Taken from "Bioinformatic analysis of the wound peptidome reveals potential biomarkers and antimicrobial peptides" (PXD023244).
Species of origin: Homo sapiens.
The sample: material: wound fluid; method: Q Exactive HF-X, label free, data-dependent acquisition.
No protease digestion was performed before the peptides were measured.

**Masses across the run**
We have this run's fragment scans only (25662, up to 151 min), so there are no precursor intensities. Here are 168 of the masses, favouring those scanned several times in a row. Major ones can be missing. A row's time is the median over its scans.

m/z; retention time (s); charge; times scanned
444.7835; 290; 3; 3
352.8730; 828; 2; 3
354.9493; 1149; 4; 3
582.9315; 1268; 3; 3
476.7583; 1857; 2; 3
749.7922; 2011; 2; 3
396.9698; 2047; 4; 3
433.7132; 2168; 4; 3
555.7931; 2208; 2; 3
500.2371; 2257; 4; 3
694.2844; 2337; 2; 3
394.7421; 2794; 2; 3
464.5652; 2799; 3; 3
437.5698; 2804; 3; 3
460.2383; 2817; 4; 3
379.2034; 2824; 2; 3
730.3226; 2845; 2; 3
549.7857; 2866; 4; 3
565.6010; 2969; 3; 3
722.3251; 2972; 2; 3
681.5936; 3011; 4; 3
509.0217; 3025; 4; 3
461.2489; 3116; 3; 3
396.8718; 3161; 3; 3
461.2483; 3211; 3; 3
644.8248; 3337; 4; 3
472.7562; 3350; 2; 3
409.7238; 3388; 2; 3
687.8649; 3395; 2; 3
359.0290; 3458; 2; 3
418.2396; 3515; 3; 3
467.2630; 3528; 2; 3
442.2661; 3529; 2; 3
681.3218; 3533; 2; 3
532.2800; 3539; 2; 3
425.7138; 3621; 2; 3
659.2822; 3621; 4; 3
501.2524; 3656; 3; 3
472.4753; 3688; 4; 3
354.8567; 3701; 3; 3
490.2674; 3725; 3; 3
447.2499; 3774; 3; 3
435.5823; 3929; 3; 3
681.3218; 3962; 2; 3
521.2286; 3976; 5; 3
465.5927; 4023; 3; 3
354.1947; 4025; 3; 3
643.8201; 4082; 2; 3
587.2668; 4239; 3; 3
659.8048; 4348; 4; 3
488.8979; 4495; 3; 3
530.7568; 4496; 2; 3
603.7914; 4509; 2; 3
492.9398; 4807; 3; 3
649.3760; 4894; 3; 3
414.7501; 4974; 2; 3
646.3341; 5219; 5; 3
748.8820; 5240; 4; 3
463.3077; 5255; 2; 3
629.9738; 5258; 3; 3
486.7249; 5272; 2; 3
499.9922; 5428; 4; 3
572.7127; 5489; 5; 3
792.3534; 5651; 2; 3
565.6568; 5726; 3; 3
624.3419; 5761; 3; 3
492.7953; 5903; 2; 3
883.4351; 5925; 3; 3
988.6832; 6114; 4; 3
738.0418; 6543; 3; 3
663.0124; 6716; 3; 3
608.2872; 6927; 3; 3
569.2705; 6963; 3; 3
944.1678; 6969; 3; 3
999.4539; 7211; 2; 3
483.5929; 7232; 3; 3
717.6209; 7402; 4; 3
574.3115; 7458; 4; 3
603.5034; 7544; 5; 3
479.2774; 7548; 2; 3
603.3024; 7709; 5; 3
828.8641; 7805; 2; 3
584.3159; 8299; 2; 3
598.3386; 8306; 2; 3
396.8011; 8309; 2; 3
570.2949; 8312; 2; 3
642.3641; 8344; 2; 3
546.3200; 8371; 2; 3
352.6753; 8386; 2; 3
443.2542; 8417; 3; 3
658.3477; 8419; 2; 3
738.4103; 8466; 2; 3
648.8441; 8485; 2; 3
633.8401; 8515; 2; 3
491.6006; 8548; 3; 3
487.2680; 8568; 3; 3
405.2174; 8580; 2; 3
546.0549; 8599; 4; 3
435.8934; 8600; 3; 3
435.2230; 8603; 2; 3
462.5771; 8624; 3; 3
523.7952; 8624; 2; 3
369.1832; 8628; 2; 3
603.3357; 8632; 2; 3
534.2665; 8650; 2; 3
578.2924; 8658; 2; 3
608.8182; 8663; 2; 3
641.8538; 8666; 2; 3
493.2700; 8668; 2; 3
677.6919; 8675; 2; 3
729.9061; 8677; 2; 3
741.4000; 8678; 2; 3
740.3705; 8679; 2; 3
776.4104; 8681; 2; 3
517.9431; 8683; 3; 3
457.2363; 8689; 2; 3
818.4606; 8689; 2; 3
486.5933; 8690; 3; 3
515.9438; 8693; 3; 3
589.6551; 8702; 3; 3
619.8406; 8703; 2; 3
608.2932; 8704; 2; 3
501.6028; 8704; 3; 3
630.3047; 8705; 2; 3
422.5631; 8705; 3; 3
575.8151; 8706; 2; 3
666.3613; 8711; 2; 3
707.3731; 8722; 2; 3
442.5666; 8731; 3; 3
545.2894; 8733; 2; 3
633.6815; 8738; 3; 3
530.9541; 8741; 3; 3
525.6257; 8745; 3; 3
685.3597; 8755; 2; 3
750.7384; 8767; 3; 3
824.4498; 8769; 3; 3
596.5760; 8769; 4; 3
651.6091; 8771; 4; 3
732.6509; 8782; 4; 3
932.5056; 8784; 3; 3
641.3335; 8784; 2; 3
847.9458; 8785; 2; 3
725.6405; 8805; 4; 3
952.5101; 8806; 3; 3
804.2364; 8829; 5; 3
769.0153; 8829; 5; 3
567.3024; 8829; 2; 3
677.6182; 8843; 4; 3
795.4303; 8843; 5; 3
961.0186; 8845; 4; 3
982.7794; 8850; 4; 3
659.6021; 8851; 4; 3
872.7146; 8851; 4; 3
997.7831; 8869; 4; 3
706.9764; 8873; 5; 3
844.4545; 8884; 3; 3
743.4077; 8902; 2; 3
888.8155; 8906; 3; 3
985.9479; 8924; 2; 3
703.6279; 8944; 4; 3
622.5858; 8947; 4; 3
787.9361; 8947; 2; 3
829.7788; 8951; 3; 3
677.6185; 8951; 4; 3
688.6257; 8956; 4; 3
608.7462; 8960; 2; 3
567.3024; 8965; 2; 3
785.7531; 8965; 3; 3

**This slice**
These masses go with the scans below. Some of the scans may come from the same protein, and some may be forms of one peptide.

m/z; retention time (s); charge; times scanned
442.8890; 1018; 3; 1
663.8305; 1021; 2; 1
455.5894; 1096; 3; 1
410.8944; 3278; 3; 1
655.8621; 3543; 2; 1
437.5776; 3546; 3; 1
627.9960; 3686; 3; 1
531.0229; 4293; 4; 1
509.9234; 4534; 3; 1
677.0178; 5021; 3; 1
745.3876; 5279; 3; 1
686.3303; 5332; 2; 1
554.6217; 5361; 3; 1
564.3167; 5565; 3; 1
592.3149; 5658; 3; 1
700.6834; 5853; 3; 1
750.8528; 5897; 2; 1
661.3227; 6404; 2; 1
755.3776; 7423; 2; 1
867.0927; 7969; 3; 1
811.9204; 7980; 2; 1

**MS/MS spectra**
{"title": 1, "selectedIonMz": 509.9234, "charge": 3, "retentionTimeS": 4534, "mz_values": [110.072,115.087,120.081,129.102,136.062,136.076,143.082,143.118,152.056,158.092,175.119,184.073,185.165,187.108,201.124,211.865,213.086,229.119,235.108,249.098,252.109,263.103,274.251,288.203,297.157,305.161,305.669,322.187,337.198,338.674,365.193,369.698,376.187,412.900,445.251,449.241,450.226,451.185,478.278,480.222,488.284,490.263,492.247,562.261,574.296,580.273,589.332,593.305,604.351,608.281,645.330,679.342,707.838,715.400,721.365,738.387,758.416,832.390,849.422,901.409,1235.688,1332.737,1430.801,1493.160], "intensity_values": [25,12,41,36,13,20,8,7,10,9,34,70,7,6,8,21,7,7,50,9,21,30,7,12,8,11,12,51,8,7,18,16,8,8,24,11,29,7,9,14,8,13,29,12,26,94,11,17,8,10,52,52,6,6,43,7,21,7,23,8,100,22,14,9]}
Call: LGGHLDQQVEEFR
Match confidence: confident, 99%
From: Apolipoprotein A-IV (APOA4, P06727)
Peak labels:
175.12,y1+
322.19,y2+
580.27,y4+
679.34,y5+
707.84,y12++
365.19,b4+
478.28,b5+
593.31,b6+
297.16,b6++
721.37,b7+
849.42,b8+
158.09,y1-NH3+
305.16,y2-NH3+
562.26,y4-H2O+
832.39,b8-NH3+
143.12,a2+
337.20,a4+
252.11,internal GGH
110.07,Imm-H
120.08,Imm-F

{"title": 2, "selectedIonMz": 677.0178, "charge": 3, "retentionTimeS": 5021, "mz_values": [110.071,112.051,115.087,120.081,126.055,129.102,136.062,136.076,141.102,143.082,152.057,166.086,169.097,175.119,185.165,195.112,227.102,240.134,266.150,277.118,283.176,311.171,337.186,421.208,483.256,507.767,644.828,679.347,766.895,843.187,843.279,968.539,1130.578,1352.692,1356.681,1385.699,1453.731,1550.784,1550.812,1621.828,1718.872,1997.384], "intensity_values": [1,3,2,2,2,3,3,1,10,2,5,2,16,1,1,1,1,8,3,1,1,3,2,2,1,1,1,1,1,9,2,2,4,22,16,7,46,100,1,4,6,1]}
Call: AAPAPAPPPEPERPKEVEF
Match confidence: confident, 99%
From: Myosin light chain 3 (MYL3, P08590)
Peak labels:
166.09,y1+
1130.58,y9+
1356.68,y11+
1453.73,y12+
1550.78,y13+
1621.83,y14+
1718.87,y15+
143.08,b2+
240.13,b3+
311.17,b4+
277.12,y2-H2O+
766.90,y13-H2O++
115.09,a2+
283.18,a4+
141.10,internal AP-CO
169.10,internal AP
195.11,internal PP
227.10,internal PE
266.15,internal PAP
337.19,internal APAP
421.21,internal PPPE
120.08,Imm-F

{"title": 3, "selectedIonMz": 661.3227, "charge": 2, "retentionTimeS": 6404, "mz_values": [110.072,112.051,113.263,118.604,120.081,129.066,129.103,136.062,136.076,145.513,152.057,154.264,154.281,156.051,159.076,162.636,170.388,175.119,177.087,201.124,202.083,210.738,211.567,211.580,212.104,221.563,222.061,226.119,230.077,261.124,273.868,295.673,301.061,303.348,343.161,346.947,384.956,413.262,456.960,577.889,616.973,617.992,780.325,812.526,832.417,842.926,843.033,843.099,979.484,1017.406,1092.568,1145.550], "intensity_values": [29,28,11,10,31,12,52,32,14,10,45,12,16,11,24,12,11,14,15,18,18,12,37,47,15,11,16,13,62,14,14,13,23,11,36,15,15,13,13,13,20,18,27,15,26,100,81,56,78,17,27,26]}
Call: NDIFERIAGEAS
Match confidence: fairly confident, 90%
From: Histone H2B type 1-K (H2BC12, O60814) (or a close relative)
Peak labels:
177.09,y2+
832.42,y8+
979.48,y9+
1092.57,y10+
230.08,b2+
343.16,b3+
1145.55,b10+
159.08,y2-H2O+
202.08,a2+
120.08,Imm-F

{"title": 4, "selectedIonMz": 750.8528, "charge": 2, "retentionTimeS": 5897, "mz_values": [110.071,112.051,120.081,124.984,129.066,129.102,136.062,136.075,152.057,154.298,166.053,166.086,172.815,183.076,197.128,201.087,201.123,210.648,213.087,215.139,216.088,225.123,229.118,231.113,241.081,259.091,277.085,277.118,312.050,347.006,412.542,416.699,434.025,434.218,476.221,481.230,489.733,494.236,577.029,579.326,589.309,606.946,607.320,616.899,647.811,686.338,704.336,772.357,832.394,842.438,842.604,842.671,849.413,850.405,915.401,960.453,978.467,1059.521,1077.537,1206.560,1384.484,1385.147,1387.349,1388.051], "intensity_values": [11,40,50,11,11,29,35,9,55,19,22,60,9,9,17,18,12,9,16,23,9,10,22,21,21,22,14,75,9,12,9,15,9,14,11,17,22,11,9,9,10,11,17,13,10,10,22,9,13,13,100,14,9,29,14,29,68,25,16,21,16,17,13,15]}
Call: ELGGHLDQQVEEF
Match confidence: confident, 99%
From: Apolipoprotein A-IV (APOA4, P06727)
Peak labels:
166.09,y1+
686.34,y12++
494.24,b5+
607.32,b6+
850.41,b8+
978.47,b9+
489.73,b9++
1077.54,b10+
1206.56,b11+
277.12,y2-H2O+
225.12,b2-H2O+
476.22,b5-H2O+
589.31,b6-H2O+
704.34,b7-H2O+
832.39,b8-H2O+
416.70,b8-H2O++
960.45,b9-H2O+
481.23,b9-NH3++
1059.52,b10-H2O+
215.14,a2+
579.33,a6+
201.12,internal LD-CO
229.12,internal LD
241.08,internal EE-H2O
259.09,internal EE
110.07,Imm-H
120.08,Imm-F

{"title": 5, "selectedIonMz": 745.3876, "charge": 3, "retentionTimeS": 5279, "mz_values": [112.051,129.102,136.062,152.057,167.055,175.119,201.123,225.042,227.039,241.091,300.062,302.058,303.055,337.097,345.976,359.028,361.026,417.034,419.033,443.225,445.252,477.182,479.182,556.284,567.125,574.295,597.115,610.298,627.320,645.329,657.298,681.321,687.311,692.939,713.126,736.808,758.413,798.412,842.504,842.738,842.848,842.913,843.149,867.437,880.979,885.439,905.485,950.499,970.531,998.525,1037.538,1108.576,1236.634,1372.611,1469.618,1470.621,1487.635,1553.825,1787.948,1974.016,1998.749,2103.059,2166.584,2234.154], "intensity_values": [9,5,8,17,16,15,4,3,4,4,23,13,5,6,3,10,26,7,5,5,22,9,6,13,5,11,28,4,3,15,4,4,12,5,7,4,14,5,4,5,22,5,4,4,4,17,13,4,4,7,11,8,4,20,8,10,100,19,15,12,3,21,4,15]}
Call: VLRENADSLQASLRPHADEL
Match confidence: confident, 99%
From: Apolipoprotein A-IV (APOA4, P06727)
Peak labels:
681.32,y6+
950.50,y8+
1037.54,y9+
1108.58,y10+
1236.63,y11+
798.41,b7+
885.44,b8+
443.23,b8++
998.53,b9+
1787.95,b16+
1974.02,b18+
2103.06,b19+
867.44,b8-H2O+
970.53,a9+
2234.15,precursor+

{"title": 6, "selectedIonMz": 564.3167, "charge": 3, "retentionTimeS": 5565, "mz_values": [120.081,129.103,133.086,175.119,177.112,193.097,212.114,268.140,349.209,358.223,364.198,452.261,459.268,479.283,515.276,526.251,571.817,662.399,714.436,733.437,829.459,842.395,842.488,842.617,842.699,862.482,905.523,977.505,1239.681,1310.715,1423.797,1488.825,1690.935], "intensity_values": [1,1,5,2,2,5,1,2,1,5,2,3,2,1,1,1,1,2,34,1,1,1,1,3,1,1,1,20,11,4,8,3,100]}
Call: [Gln->pyro-Glu]-QRLAPLAEDVRGNLR
Match confidence: confident, 99%
From: Apolipoprotein A-IV (APOA4, P06727)
Peak labels:
175.12,y1+
459.27,y4+
714.44,y6+
829.46,y7+
515.28,y9++
571.82,y10++
1239.68,y11+
1310.72,y12+
1423.80,y13+
268.14,b2+
452.26,b4+
662.40,b6+
733.44,b7+
862.48,b8+
977.51,b9+
349.21,y6-NH3++
364.20,b3-NH3+
1690.94,precursor+
526.25,internal PLAED

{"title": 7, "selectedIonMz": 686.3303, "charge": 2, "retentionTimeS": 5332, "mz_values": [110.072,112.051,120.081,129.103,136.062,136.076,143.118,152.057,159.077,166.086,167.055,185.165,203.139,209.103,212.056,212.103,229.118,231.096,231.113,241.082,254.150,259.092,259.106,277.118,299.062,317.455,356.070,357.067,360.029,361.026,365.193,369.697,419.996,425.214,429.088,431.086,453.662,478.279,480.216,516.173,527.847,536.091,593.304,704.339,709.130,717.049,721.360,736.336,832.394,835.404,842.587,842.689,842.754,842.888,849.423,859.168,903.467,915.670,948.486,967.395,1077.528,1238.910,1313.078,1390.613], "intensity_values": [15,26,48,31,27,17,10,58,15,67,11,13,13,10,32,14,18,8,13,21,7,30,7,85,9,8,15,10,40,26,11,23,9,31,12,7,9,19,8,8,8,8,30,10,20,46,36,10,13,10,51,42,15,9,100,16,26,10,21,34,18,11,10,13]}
Against scan 4, this peptide measures about 129.05 Da lighter. Recurring here: scan 4's y1+. Moved by the same mass, divided by the ion's charge: that scan's b5+ to 365.19 (b4+ here), b6+ to 478.28 (b5+ here), b8+ to 721.36 (b7+ here), b9+ to 849.42 (b8+ here), b9++ to 425.21 (b8++ here).
Call: LGGHLDQQVEEF
Match confidence: confident, 99%
From: Apolipoprotein A-IV (APOA4, P06727)
Peak labels:
166.09,y1+
365.19,b4+
478.28,b5+
593.30,b6+
721.36,b7+
849.42,b8+
425.21,b8++
948.49,b9+
1077.53,b10+
277.12,y2-H2O+
704.34,b7-NH3+
832.39,b8-NH3+
143.12,a2+
110.07,Imm-H
120.08,Imm-F

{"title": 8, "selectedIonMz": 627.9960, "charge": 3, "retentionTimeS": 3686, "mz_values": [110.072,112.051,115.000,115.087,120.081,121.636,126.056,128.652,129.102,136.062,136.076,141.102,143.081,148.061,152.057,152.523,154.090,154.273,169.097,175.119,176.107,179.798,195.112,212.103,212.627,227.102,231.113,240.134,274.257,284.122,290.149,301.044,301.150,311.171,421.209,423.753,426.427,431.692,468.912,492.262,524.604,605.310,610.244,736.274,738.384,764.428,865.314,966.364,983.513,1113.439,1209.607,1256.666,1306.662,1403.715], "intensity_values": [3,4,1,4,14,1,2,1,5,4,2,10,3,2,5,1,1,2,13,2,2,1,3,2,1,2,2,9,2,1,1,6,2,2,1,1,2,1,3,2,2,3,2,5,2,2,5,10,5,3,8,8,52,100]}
Against scan 2, the neutral mass is about 147.07 Da lighter. The peaks in common include that scan's b2+, b3+ and b4+. Shifted by that mass: that scan's y9+ to 983.51 (y8+ here), y11+ to 1209.61 (y10+ here), y12+ to 1306.66 (y11+ here), y13+ to 1403.72 (y12+ here).
Call: AAPAPAPPPEPERPKEVE
Match confidence: fairly confident, 90%
From: Myosin light chain 3 (MYL3, P08590)
Peak labels:
148.06,y1+
983.51,y8+
492.26,y8++
1209.61,y10+
605.31,y10++
1306.66,y11+
1403.72,y12+
143.08,b2+
240.13,b3+
311.17,b4+
115.09,a2+
141.10,internal AP-CO
169.10,internal AP
195.11,internal PP
227.10,internal PE
421.21,internal PPPE

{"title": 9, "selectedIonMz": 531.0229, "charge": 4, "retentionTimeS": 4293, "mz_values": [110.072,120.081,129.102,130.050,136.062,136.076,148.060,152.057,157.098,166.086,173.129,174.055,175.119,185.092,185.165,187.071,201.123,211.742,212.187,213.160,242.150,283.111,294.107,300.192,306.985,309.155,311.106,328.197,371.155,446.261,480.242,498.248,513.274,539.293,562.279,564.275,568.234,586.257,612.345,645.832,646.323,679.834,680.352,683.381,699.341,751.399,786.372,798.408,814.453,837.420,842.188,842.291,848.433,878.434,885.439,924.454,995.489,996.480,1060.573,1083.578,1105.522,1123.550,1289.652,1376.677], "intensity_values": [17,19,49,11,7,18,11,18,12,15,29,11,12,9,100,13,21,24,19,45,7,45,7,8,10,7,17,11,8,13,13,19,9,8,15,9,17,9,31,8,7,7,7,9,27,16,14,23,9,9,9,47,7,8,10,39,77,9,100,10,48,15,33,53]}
Against scan 5, this peptide measures about 113.08 Da lighter. Recurring here: scan 5's b7+ and b8+. Moved by the same mass: that scan's y6+ to 568.23 (y5+ here), y8+ to 837.42 (y7+ here), y9+ to 924.45 (y8+ here), y10+ to 995.49 (y9+ here), y11+ to 1123.55 (y10+ here).
Call: VLRENADSLQASLRPHADE
Match confidence: confident, 99%
From: Apolipoprotein A-IV (APOA4, P06727)
Peak labels:
148.06,y1+
568.23,y5+
837.42,y7+
924.45,y8+
995.49,y9+
498.25,y9++
1123.55,y10+
562.28,y10++
213.16,b2+
612.35,b5+
683.38,b6+
798.41,b7+
885.44,b8+
130.05,y1-H2O+
185.17,a2+
513.27,internal LREN
110.07,Imm-H

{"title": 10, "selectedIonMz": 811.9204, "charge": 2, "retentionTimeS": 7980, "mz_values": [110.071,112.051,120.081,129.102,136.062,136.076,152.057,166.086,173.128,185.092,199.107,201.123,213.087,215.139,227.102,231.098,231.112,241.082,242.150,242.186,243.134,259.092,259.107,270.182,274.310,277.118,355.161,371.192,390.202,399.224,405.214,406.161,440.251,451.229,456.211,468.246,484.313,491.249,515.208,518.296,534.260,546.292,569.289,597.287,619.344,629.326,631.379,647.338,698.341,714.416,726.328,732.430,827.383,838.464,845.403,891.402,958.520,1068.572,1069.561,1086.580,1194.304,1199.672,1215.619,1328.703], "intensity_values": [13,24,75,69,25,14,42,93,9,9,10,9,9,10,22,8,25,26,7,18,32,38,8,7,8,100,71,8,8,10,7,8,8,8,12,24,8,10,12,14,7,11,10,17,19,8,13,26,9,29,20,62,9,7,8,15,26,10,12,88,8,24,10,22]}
Call: IKIEFTPEQIEEF
Match confidence: confident, 99%
From: Myosin light chain 3 (MYL3, P08590)
Peak labels:
166.09,y1+
891.40,y7+
242.19,b2+
484.31,b4+
631.38,b5+
732.43,b6+
958.52,b8+
1086.58,b9+
1199.67,b10+
1328.70,b11+
277.12,y2-H2O+
406.16,y3-H2O+
714.42,b6-H2O+
1068.57,b9-H2O+
1069.56,b9-NH3+
199.11,internal TP
215.14,internal IE-CO
227.10,internal PE
231.10,internal EE-CO
241.08,internal EE-H2O
242.15,internal QI
243.13,internal IE
259.09,internal EE
355.16,internal PEQ
371.19,internal EQI
390.20,internal IEF
456.21,internal TPEQ
468.25,internal PEQI
491.25,internal IEFT
518.30,internal KIEF
597.29,internal PEQIE
726.33,internal PEQIEE
120.08,Imm-F

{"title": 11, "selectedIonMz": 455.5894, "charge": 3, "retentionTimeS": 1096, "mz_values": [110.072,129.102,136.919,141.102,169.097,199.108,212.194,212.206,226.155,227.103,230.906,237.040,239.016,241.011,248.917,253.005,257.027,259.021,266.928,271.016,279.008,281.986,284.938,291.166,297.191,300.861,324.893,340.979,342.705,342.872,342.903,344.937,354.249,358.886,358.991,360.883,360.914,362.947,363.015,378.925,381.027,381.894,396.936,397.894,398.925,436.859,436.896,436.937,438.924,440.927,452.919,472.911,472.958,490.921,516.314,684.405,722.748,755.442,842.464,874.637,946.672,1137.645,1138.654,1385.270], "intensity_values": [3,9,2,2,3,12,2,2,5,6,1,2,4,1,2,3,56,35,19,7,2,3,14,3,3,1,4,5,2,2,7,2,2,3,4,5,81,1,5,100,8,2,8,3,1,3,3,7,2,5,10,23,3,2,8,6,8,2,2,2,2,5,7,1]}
Call: PEPAKSAPAPKKGS
Match confidence: fairly confident, 90%
From: Histone H2B type 1-K (H2BC12, O60814) (or a close relative)
Peak labels:
291.17,y3+
516.31,y5+
684.41,y7+
342.71,y7++
755.44,y8+
842.46,y9+
1138.65,y12+
227.10,b2+
199.11,a2+

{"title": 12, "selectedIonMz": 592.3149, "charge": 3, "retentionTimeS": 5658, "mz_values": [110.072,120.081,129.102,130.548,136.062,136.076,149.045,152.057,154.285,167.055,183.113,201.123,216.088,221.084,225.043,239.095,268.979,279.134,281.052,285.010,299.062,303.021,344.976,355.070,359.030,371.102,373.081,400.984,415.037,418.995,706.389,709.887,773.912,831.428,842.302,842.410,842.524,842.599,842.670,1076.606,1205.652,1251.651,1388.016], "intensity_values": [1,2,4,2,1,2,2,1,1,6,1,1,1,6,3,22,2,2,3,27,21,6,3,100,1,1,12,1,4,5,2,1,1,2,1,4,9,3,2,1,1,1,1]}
Call: IDQNVEELKGRLTPY
Match confidence: fairly confident, 90%
From: Apolipoprotein A-IV (APOA4, P06727)
Peak labels:
279.13,y2+
706.39,y6+
1076.61,y9+
1205.65,y10+
709.89,y12++
773.91,y13++
831.43,y14++
201.12,a2+
136.08,Imm-Y

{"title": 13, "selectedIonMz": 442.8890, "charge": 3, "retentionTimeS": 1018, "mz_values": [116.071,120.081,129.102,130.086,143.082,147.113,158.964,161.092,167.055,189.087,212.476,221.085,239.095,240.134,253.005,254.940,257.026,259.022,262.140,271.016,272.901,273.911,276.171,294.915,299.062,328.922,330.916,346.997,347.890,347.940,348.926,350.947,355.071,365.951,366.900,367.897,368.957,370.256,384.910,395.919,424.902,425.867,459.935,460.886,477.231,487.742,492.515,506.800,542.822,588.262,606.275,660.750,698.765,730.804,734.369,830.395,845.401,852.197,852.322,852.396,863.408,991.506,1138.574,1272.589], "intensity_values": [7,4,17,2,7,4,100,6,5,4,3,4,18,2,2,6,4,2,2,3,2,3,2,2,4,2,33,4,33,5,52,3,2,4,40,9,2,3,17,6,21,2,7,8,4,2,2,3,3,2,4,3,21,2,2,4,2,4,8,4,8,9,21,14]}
Call: STFKEKESQDK
Match confidence: fairly confident, 90%
From: Apolipoprotein A-IV (APOA4, P06727)
Peak labels:
147.11,y1+
262.14,y2+
477.23,y4+
606.28,y5+
734.37,y6+
863.41,y7+
991.51,y8+
1138.57,y9+
189.09,b2+
129.10,y1-H2O+
130.09,y1-NH3+
588.26,y5-H2O+
845.40,y7-H2O+
487.74,y8-NH3++
161.09,a2+
120.08,Imm-F

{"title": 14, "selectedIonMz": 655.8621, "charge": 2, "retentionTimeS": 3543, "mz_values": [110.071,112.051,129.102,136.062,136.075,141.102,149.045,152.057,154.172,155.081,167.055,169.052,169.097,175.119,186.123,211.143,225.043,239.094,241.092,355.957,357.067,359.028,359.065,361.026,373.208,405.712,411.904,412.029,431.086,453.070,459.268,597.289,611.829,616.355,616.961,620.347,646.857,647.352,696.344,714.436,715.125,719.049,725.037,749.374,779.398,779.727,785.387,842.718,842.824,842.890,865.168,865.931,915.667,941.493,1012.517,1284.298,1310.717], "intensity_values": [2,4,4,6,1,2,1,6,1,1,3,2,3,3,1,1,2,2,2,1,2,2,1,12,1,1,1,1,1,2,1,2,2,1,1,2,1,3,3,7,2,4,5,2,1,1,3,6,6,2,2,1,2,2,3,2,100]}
Relative to scan 6, this peptide measures about 380.22 Da lighter. The peaks in common include that scan's y1+, y4+ and y6+. Shifted by that mass: scan 6's b9+ to 597.29 (b6+ here).
Call: APLAEDVRGNLR
Match confidence: fairly confident, 90%
From: Apolipoprotein A-IV (APOA4, P06727)
Peak labels:
175.12,y1+
459.27,y4+
714.44,y6+
620.35,y11++
169.10,b2+
597.29,b6+
1012.52,y9-NH3+
611.83,y11-NH3++
141.10,a2+
646.86,precursor-H2O++
647.35,precursor-NH3++
1310.72,precursor+

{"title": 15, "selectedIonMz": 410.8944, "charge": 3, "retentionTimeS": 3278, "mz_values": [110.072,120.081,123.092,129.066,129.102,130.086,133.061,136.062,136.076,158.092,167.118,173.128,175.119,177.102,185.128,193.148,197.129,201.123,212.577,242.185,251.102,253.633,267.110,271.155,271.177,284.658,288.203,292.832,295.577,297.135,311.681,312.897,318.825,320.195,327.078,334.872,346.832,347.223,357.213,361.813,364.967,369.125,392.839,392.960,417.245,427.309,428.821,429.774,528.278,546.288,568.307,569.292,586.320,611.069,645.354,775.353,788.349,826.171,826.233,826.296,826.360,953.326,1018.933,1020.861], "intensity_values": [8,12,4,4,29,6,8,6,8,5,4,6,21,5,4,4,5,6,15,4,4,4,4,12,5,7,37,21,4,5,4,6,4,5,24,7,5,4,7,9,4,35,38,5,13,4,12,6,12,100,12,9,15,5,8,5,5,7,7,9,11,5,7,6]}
Call: KIDQTVEELR
Match confidence: confident, 99%
From: Apolipoprotein A-IV (APOA4, P06727)
Peak labels:
175.12,y1+
288.20,y2+
417.25,y3+
546.29,y4+
645.35,y5+
242.19,b2+
357.21,b3+
586.32,b5+
158.09,y1-NH3+
271.18,y2-NH3+
528.28,y4-H2O+
568.31,b5-H2O+
569.29,b5-NH3+
284.66,b5-H2O++

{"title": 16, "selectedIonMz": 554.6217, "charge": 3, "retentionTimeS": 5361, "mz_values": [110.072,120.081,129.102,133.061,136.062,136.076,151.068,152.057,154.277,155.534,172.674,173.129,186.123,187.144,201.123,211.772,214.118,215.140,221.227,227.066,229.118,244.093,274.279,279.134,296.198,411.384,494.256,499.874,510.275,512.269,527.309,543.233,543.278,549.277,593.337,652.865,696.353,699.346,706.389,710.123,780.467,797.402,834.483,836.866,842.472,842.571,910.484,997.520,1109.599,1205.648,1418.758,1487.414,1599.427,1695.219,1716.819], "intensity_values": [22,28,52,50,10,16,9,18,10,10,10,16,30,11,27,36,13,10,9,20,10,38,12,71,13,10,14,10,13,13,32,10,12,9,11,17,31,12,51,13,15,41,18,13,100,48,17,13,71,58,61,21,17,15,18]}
Relative to scan 12, the neutral mass is about 113.08 Da lighter. Shared peaks include scan 12's y2+, y6+ and y10+.
Call: DQNVEELKGRLTPY
Match confidence: fairly confident, 90%
From: Apolipoprotein A-IV (APOA4, P06727)
Peak labels:
279.13,y2+
706.39,y6+
834.48,y7+
1205.65,y10+
652.87,y11++
1418.76,y12+
244.09,b2+
227.07,b2-NH3+
136.08,Imm-Y

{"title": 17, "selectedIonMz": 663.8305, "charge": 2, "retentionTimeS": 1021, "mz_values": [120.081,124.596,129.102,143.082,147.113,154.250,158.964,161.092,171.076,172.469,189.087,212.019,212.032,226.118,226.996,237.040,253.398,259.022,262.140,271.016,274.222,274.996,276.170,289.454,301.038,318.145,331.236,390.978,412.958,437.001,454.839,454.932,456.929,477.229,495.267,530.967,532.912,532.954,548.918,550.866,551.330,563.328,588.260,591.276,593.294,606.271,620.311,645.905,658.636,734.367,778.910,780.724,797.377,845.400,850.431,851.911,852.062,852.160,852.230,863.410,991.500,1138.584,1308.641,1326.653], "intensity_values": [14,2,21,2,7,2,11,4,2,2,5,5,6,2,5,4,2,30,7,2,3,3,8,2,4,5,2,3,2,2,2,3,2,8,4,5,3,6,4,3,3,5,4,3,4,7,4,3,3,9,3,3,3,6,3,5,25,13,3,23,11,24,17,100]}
The same neutral mass as scan 13, at another charge and at about the same time. Shared peaks include scan 13's y1+, y2+, y4+, y5+, y6+, y7+, y8+ and y9+.
Call: STFKEKESQDK
Match confidence: confident, 99%
From: Apolipoprotein A-IV (APOA4, P06727)
Peak labels:
147.11,y1+
262.14,y2+
477.23,y4+
606.27,y5+
734.37,y6+
863.41,y7+
991.50,y8+
1138.58,y9+
620.31,y10++
189.09,b2+
593.29,b5+
850.43,b7+
129.10,y1-H2O+
588.26,y5-H2O+
845.40,y7-H2O+
171.08,b2-H2O+
318.15,b3-H2O+
161.09,a2+
1326.65,precursor+
120.08,Imm-F

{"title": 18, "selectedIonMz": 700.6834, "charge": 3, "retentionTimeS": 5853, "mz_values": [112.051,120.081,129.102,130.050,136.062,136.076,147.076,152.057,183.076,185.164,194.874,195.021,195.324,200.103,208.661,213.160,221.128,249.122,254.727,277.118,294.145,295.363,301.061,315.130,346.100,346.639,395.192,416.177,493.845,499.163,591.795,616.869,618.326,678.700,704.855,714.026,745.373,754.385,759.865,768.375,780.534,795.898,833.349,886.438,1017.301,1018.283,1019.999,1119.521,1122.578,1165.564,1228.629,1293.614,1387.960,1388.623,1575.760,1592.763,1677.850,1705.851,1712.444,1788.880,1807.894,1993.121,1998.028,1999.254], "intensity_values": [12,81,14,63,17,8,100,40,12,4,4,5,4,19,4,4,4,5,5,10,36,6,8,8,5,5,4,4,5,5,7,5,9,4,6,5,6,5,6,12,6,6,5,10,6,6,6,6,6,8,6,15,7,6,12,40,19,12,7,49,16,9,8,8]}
Call: AQDTQEKLNHQLEGLTFQ
Match confidence: confident, 99%
From: Apolipoprotein A-IV (APOA4, P06727)
Peak labels:
147.08,y1+
294.15,y2+
395.19,y3+
200.10,b2+
315.13,b3+
416.18,b4+
1165.56,b10+
1293.61,b11+
768.38,b13++
1592.76,b14+
1705.85,b15+
130.05,y1-NH3+
277.12,y2-NH3+
183.08,b2-NH3+
759.87,b13-NH3++
1788.88,b16-H2O+
1677.85,a15+
221.13,internal TF-CO
249.12,internal TF
120.08,Imm-F

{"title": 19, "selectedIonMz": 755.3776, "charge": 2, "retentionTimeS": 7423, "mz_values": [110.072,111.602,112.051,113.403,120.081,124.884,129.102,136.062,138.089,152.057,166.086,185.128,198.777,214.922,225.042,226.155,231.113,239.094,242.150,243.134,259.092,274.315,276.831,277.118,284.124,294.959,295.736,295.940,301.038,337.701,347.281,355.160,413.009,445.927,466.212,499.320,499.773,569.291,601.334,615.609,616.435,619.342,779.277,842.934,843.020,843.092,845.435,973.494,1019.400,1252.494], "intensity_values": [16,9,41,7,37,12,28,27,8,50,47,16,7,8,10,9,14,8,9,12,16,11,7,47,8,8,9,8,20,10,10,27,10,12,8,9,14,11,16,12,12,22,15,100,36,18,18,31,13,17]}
Relative to scan 10, this peptide measures about 113.09 Da lighter. Shared peaks include that scan's y1+. Shifted by that mass: scan 10's b6+ to 619.34 (b5+ here), b8+ to 845.44 (b7+ here), b9+ to 973.49 (b8+ here).
Call: KIEFTPEQIEEF
Match confidence: fairly confident, 90%
From: Myosin light chain 3 (MYL3, P08590)
Peak labels:
166.09,y1+
619.34,b5+
845.44,b7+
973.49,b8+
277.12,y2-H2O+
601.33,b5-H2O+
355.16,internal PEQ
120.08,Imm-F

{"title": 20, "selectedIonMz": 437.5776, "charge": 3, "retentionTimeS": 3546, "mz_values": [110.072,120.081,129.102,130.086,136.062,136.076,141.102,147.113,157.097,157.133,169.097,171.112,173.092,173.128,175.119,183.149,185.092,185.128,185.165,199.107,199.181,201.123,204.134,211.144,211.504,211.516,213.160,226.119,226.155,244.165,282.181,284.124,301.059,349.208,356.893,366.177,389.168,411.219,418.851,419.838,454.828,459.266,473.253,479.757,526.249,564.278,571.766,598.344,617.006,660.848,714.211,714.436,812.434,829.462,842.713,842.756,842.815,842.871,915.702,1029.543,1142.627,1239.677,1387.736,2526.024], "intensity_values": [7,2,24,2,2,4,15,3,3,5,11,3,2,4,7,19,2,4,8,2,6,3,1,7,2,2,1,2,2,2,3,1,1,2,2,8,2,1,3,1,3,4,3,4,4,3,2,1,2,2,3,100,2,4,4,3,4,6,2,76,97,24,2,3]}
The same neutral mass as scan 14, at another charge and at about the same time. The peaks in common include scan 14's b2+, y1+, y4+ and y6+.
Call: APLAEDVRGNLR
Match confidence: confident, 99%
From: Apolipoprotein A-IV (APOA4, P06727)
Peak labels:
175.12,y1+
459.27,y4+
714.44,y6+
829.46,y7+
479.76,y8++
1029.54,y9+
1142.63,y10+
1239.68,y11+
169.10,b2+
282.18,b3+
598.34,y5-NH3+
349.21,y6-NH3++
812.43,y7-NH3+
141.10,a2+
157.13,internal LA-CO
183.15,internal PL-CO
185.13,internal LA
211.14,internal PL
526.25,internal PLAED

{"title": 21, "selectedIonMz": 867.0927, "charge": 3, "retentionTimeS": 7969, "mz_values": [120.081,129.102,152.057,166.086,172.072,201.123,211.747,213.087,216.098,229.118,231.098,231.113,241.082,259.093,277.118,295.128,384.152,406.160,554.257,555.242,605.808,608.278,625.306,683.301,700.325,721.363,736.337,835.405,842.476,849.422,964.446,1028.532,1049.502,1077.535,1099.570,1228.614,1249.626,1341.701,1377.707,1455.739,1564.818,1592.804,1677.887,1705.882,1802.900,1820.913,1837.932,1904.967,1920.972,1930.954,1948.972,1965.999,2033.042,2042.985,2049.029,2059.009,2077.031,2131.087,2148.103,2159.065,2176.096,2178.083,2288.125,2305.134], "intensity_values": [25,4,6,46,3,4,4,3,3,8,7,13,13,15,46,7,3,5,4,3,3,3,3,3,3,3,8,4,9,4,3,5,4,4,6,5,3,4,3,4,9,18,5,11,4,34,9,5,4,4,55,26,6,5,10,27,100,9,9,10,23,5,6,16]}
Against scan 4, this peptide measures about 1098.57 Da heavier. The peaks in common include that scan's y1+. Moved by the same mass: scan 4's b5+ to 1592.80 (b16+ here), b6+ to 1705.88 (b17+ here), b8+ to 1948.97 (b19+ here), b9+ to 2077.03 (b20+ here), b10+ to 2176.10 (b21+ here).
Call: GNTEGLQKSLAELGGHLDQQVEEF
Match confidence: confident, 99%
From: Apolipoprotein A-IV (APOA4, P06727)
Peak labels:
166.09,y1+
295.13,y2+
172.07,b2+
700.33,b7+
1028.53,b10+
1099.57,b11+
1228.61,b12+
1341.70,b13+
1455.74,b15+
1592.80,b16+
1705.88,b17+
1820.91,b18+
1948.97,b19+
2077.03,b20+
2176.10,b21+
2305.13,b22+
277.12,y2-H2O+
406.16,y3-H2O+
384.15,b4-H2O+
554.26,b6-H2O+
555.24,b6-NH3+
683.30,b7-NH3+
605.81,b12-H2O++
1802.90,b18-H2O+
1930.95,b19-H2O+
2059.01,b20-H2O+
2159.07,b21-NH3+
2288.13,b22-NH3+
1677.89,a17+
1920.97,a19+
2049.03,a20+
2148.10,a21+
201.12,internal SL
213.09,internal TE-H2O
216.10,internal NT
229.12,internal LD
231.10,internal TE
241.08,internal EE-H2O
259.09,internal EE
120.08,Imm-F

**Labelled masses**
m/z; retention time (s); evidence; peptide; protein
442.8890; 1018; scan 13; STFKEKESQDK; APOA4
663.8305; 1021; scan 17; STFKEKESQDK; APOA4
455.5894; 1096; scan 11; PEPAKSAPAPKKGS; H2BC12 (or a close relative)
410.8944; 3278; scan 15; KIDQTVEELR; APOA4
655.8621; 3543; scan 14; APLAEDVRGNLR; APOA4
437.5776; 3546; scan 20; APLAEDVRGNLR; APOA4
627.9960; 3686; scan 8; AAPAPAPPPEPERPKEVE; MYL3
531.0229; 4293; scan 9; VLRENADSLQASLRPHADE; APOA4
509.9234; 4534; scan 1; LGGHLDQQVEEFR; APOA4
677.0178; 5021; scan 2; AAPAPAPPPEPERPKEVEF; MYL3
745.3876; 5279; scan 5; VLRENADSLQASLRPHADEL; APOA4
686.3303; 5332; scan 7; LGGHLDQQVEEF; APOA4
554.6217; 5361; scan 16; DQNVEELKGRLTPY; APOA4
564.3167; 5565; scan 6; [Gln->pyro-Glu]-QRLAPLAEDVRGNLR; APOA4
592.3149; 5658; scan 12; IDQNVEELKGRLTPY; APOA4
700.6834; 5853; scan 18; AQDTQEKLNHQLEGLTFQ; APOA4
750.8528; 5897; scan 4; ELGGHLDQQVEEF; APOA4
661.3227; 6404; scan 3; NDIFERIAGEAS; H2BC12 (or a close relative)
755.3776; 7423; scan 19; KIEFTPEQIEEF; MYL3
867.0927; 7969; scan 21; GNTEGLQKSLAELGGHLDQQVEEF; APOA4
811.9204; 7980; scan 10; IKIEFTPEQIEEF; MYL3

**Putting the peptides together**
- Scans 1, 4, 5, 6, 7, 9, 12, 13, 14, 15, 16, 17, 18, 20 and 21: 13 peptides of Apolipoprotein A-IV (APOA4, P06727). These scans cover residues 167-186, 190-204, 211-220, 227-244, 265-304 and 356-366 of its 396 residues.
- Scans 2, 8, 10 and 19: 4 peptides of Myosin light chain 3 (MYL3, P08590). These scans cover residues 19-37 and 42-54 of its 195 residues.
- Scans 3 and 11: 2 peptides of Histone H2B type 1-K (H2BC12, O60814). These scans cover residues 2-15 and 68-79 of its 126 residues. Each could also come from a close relative.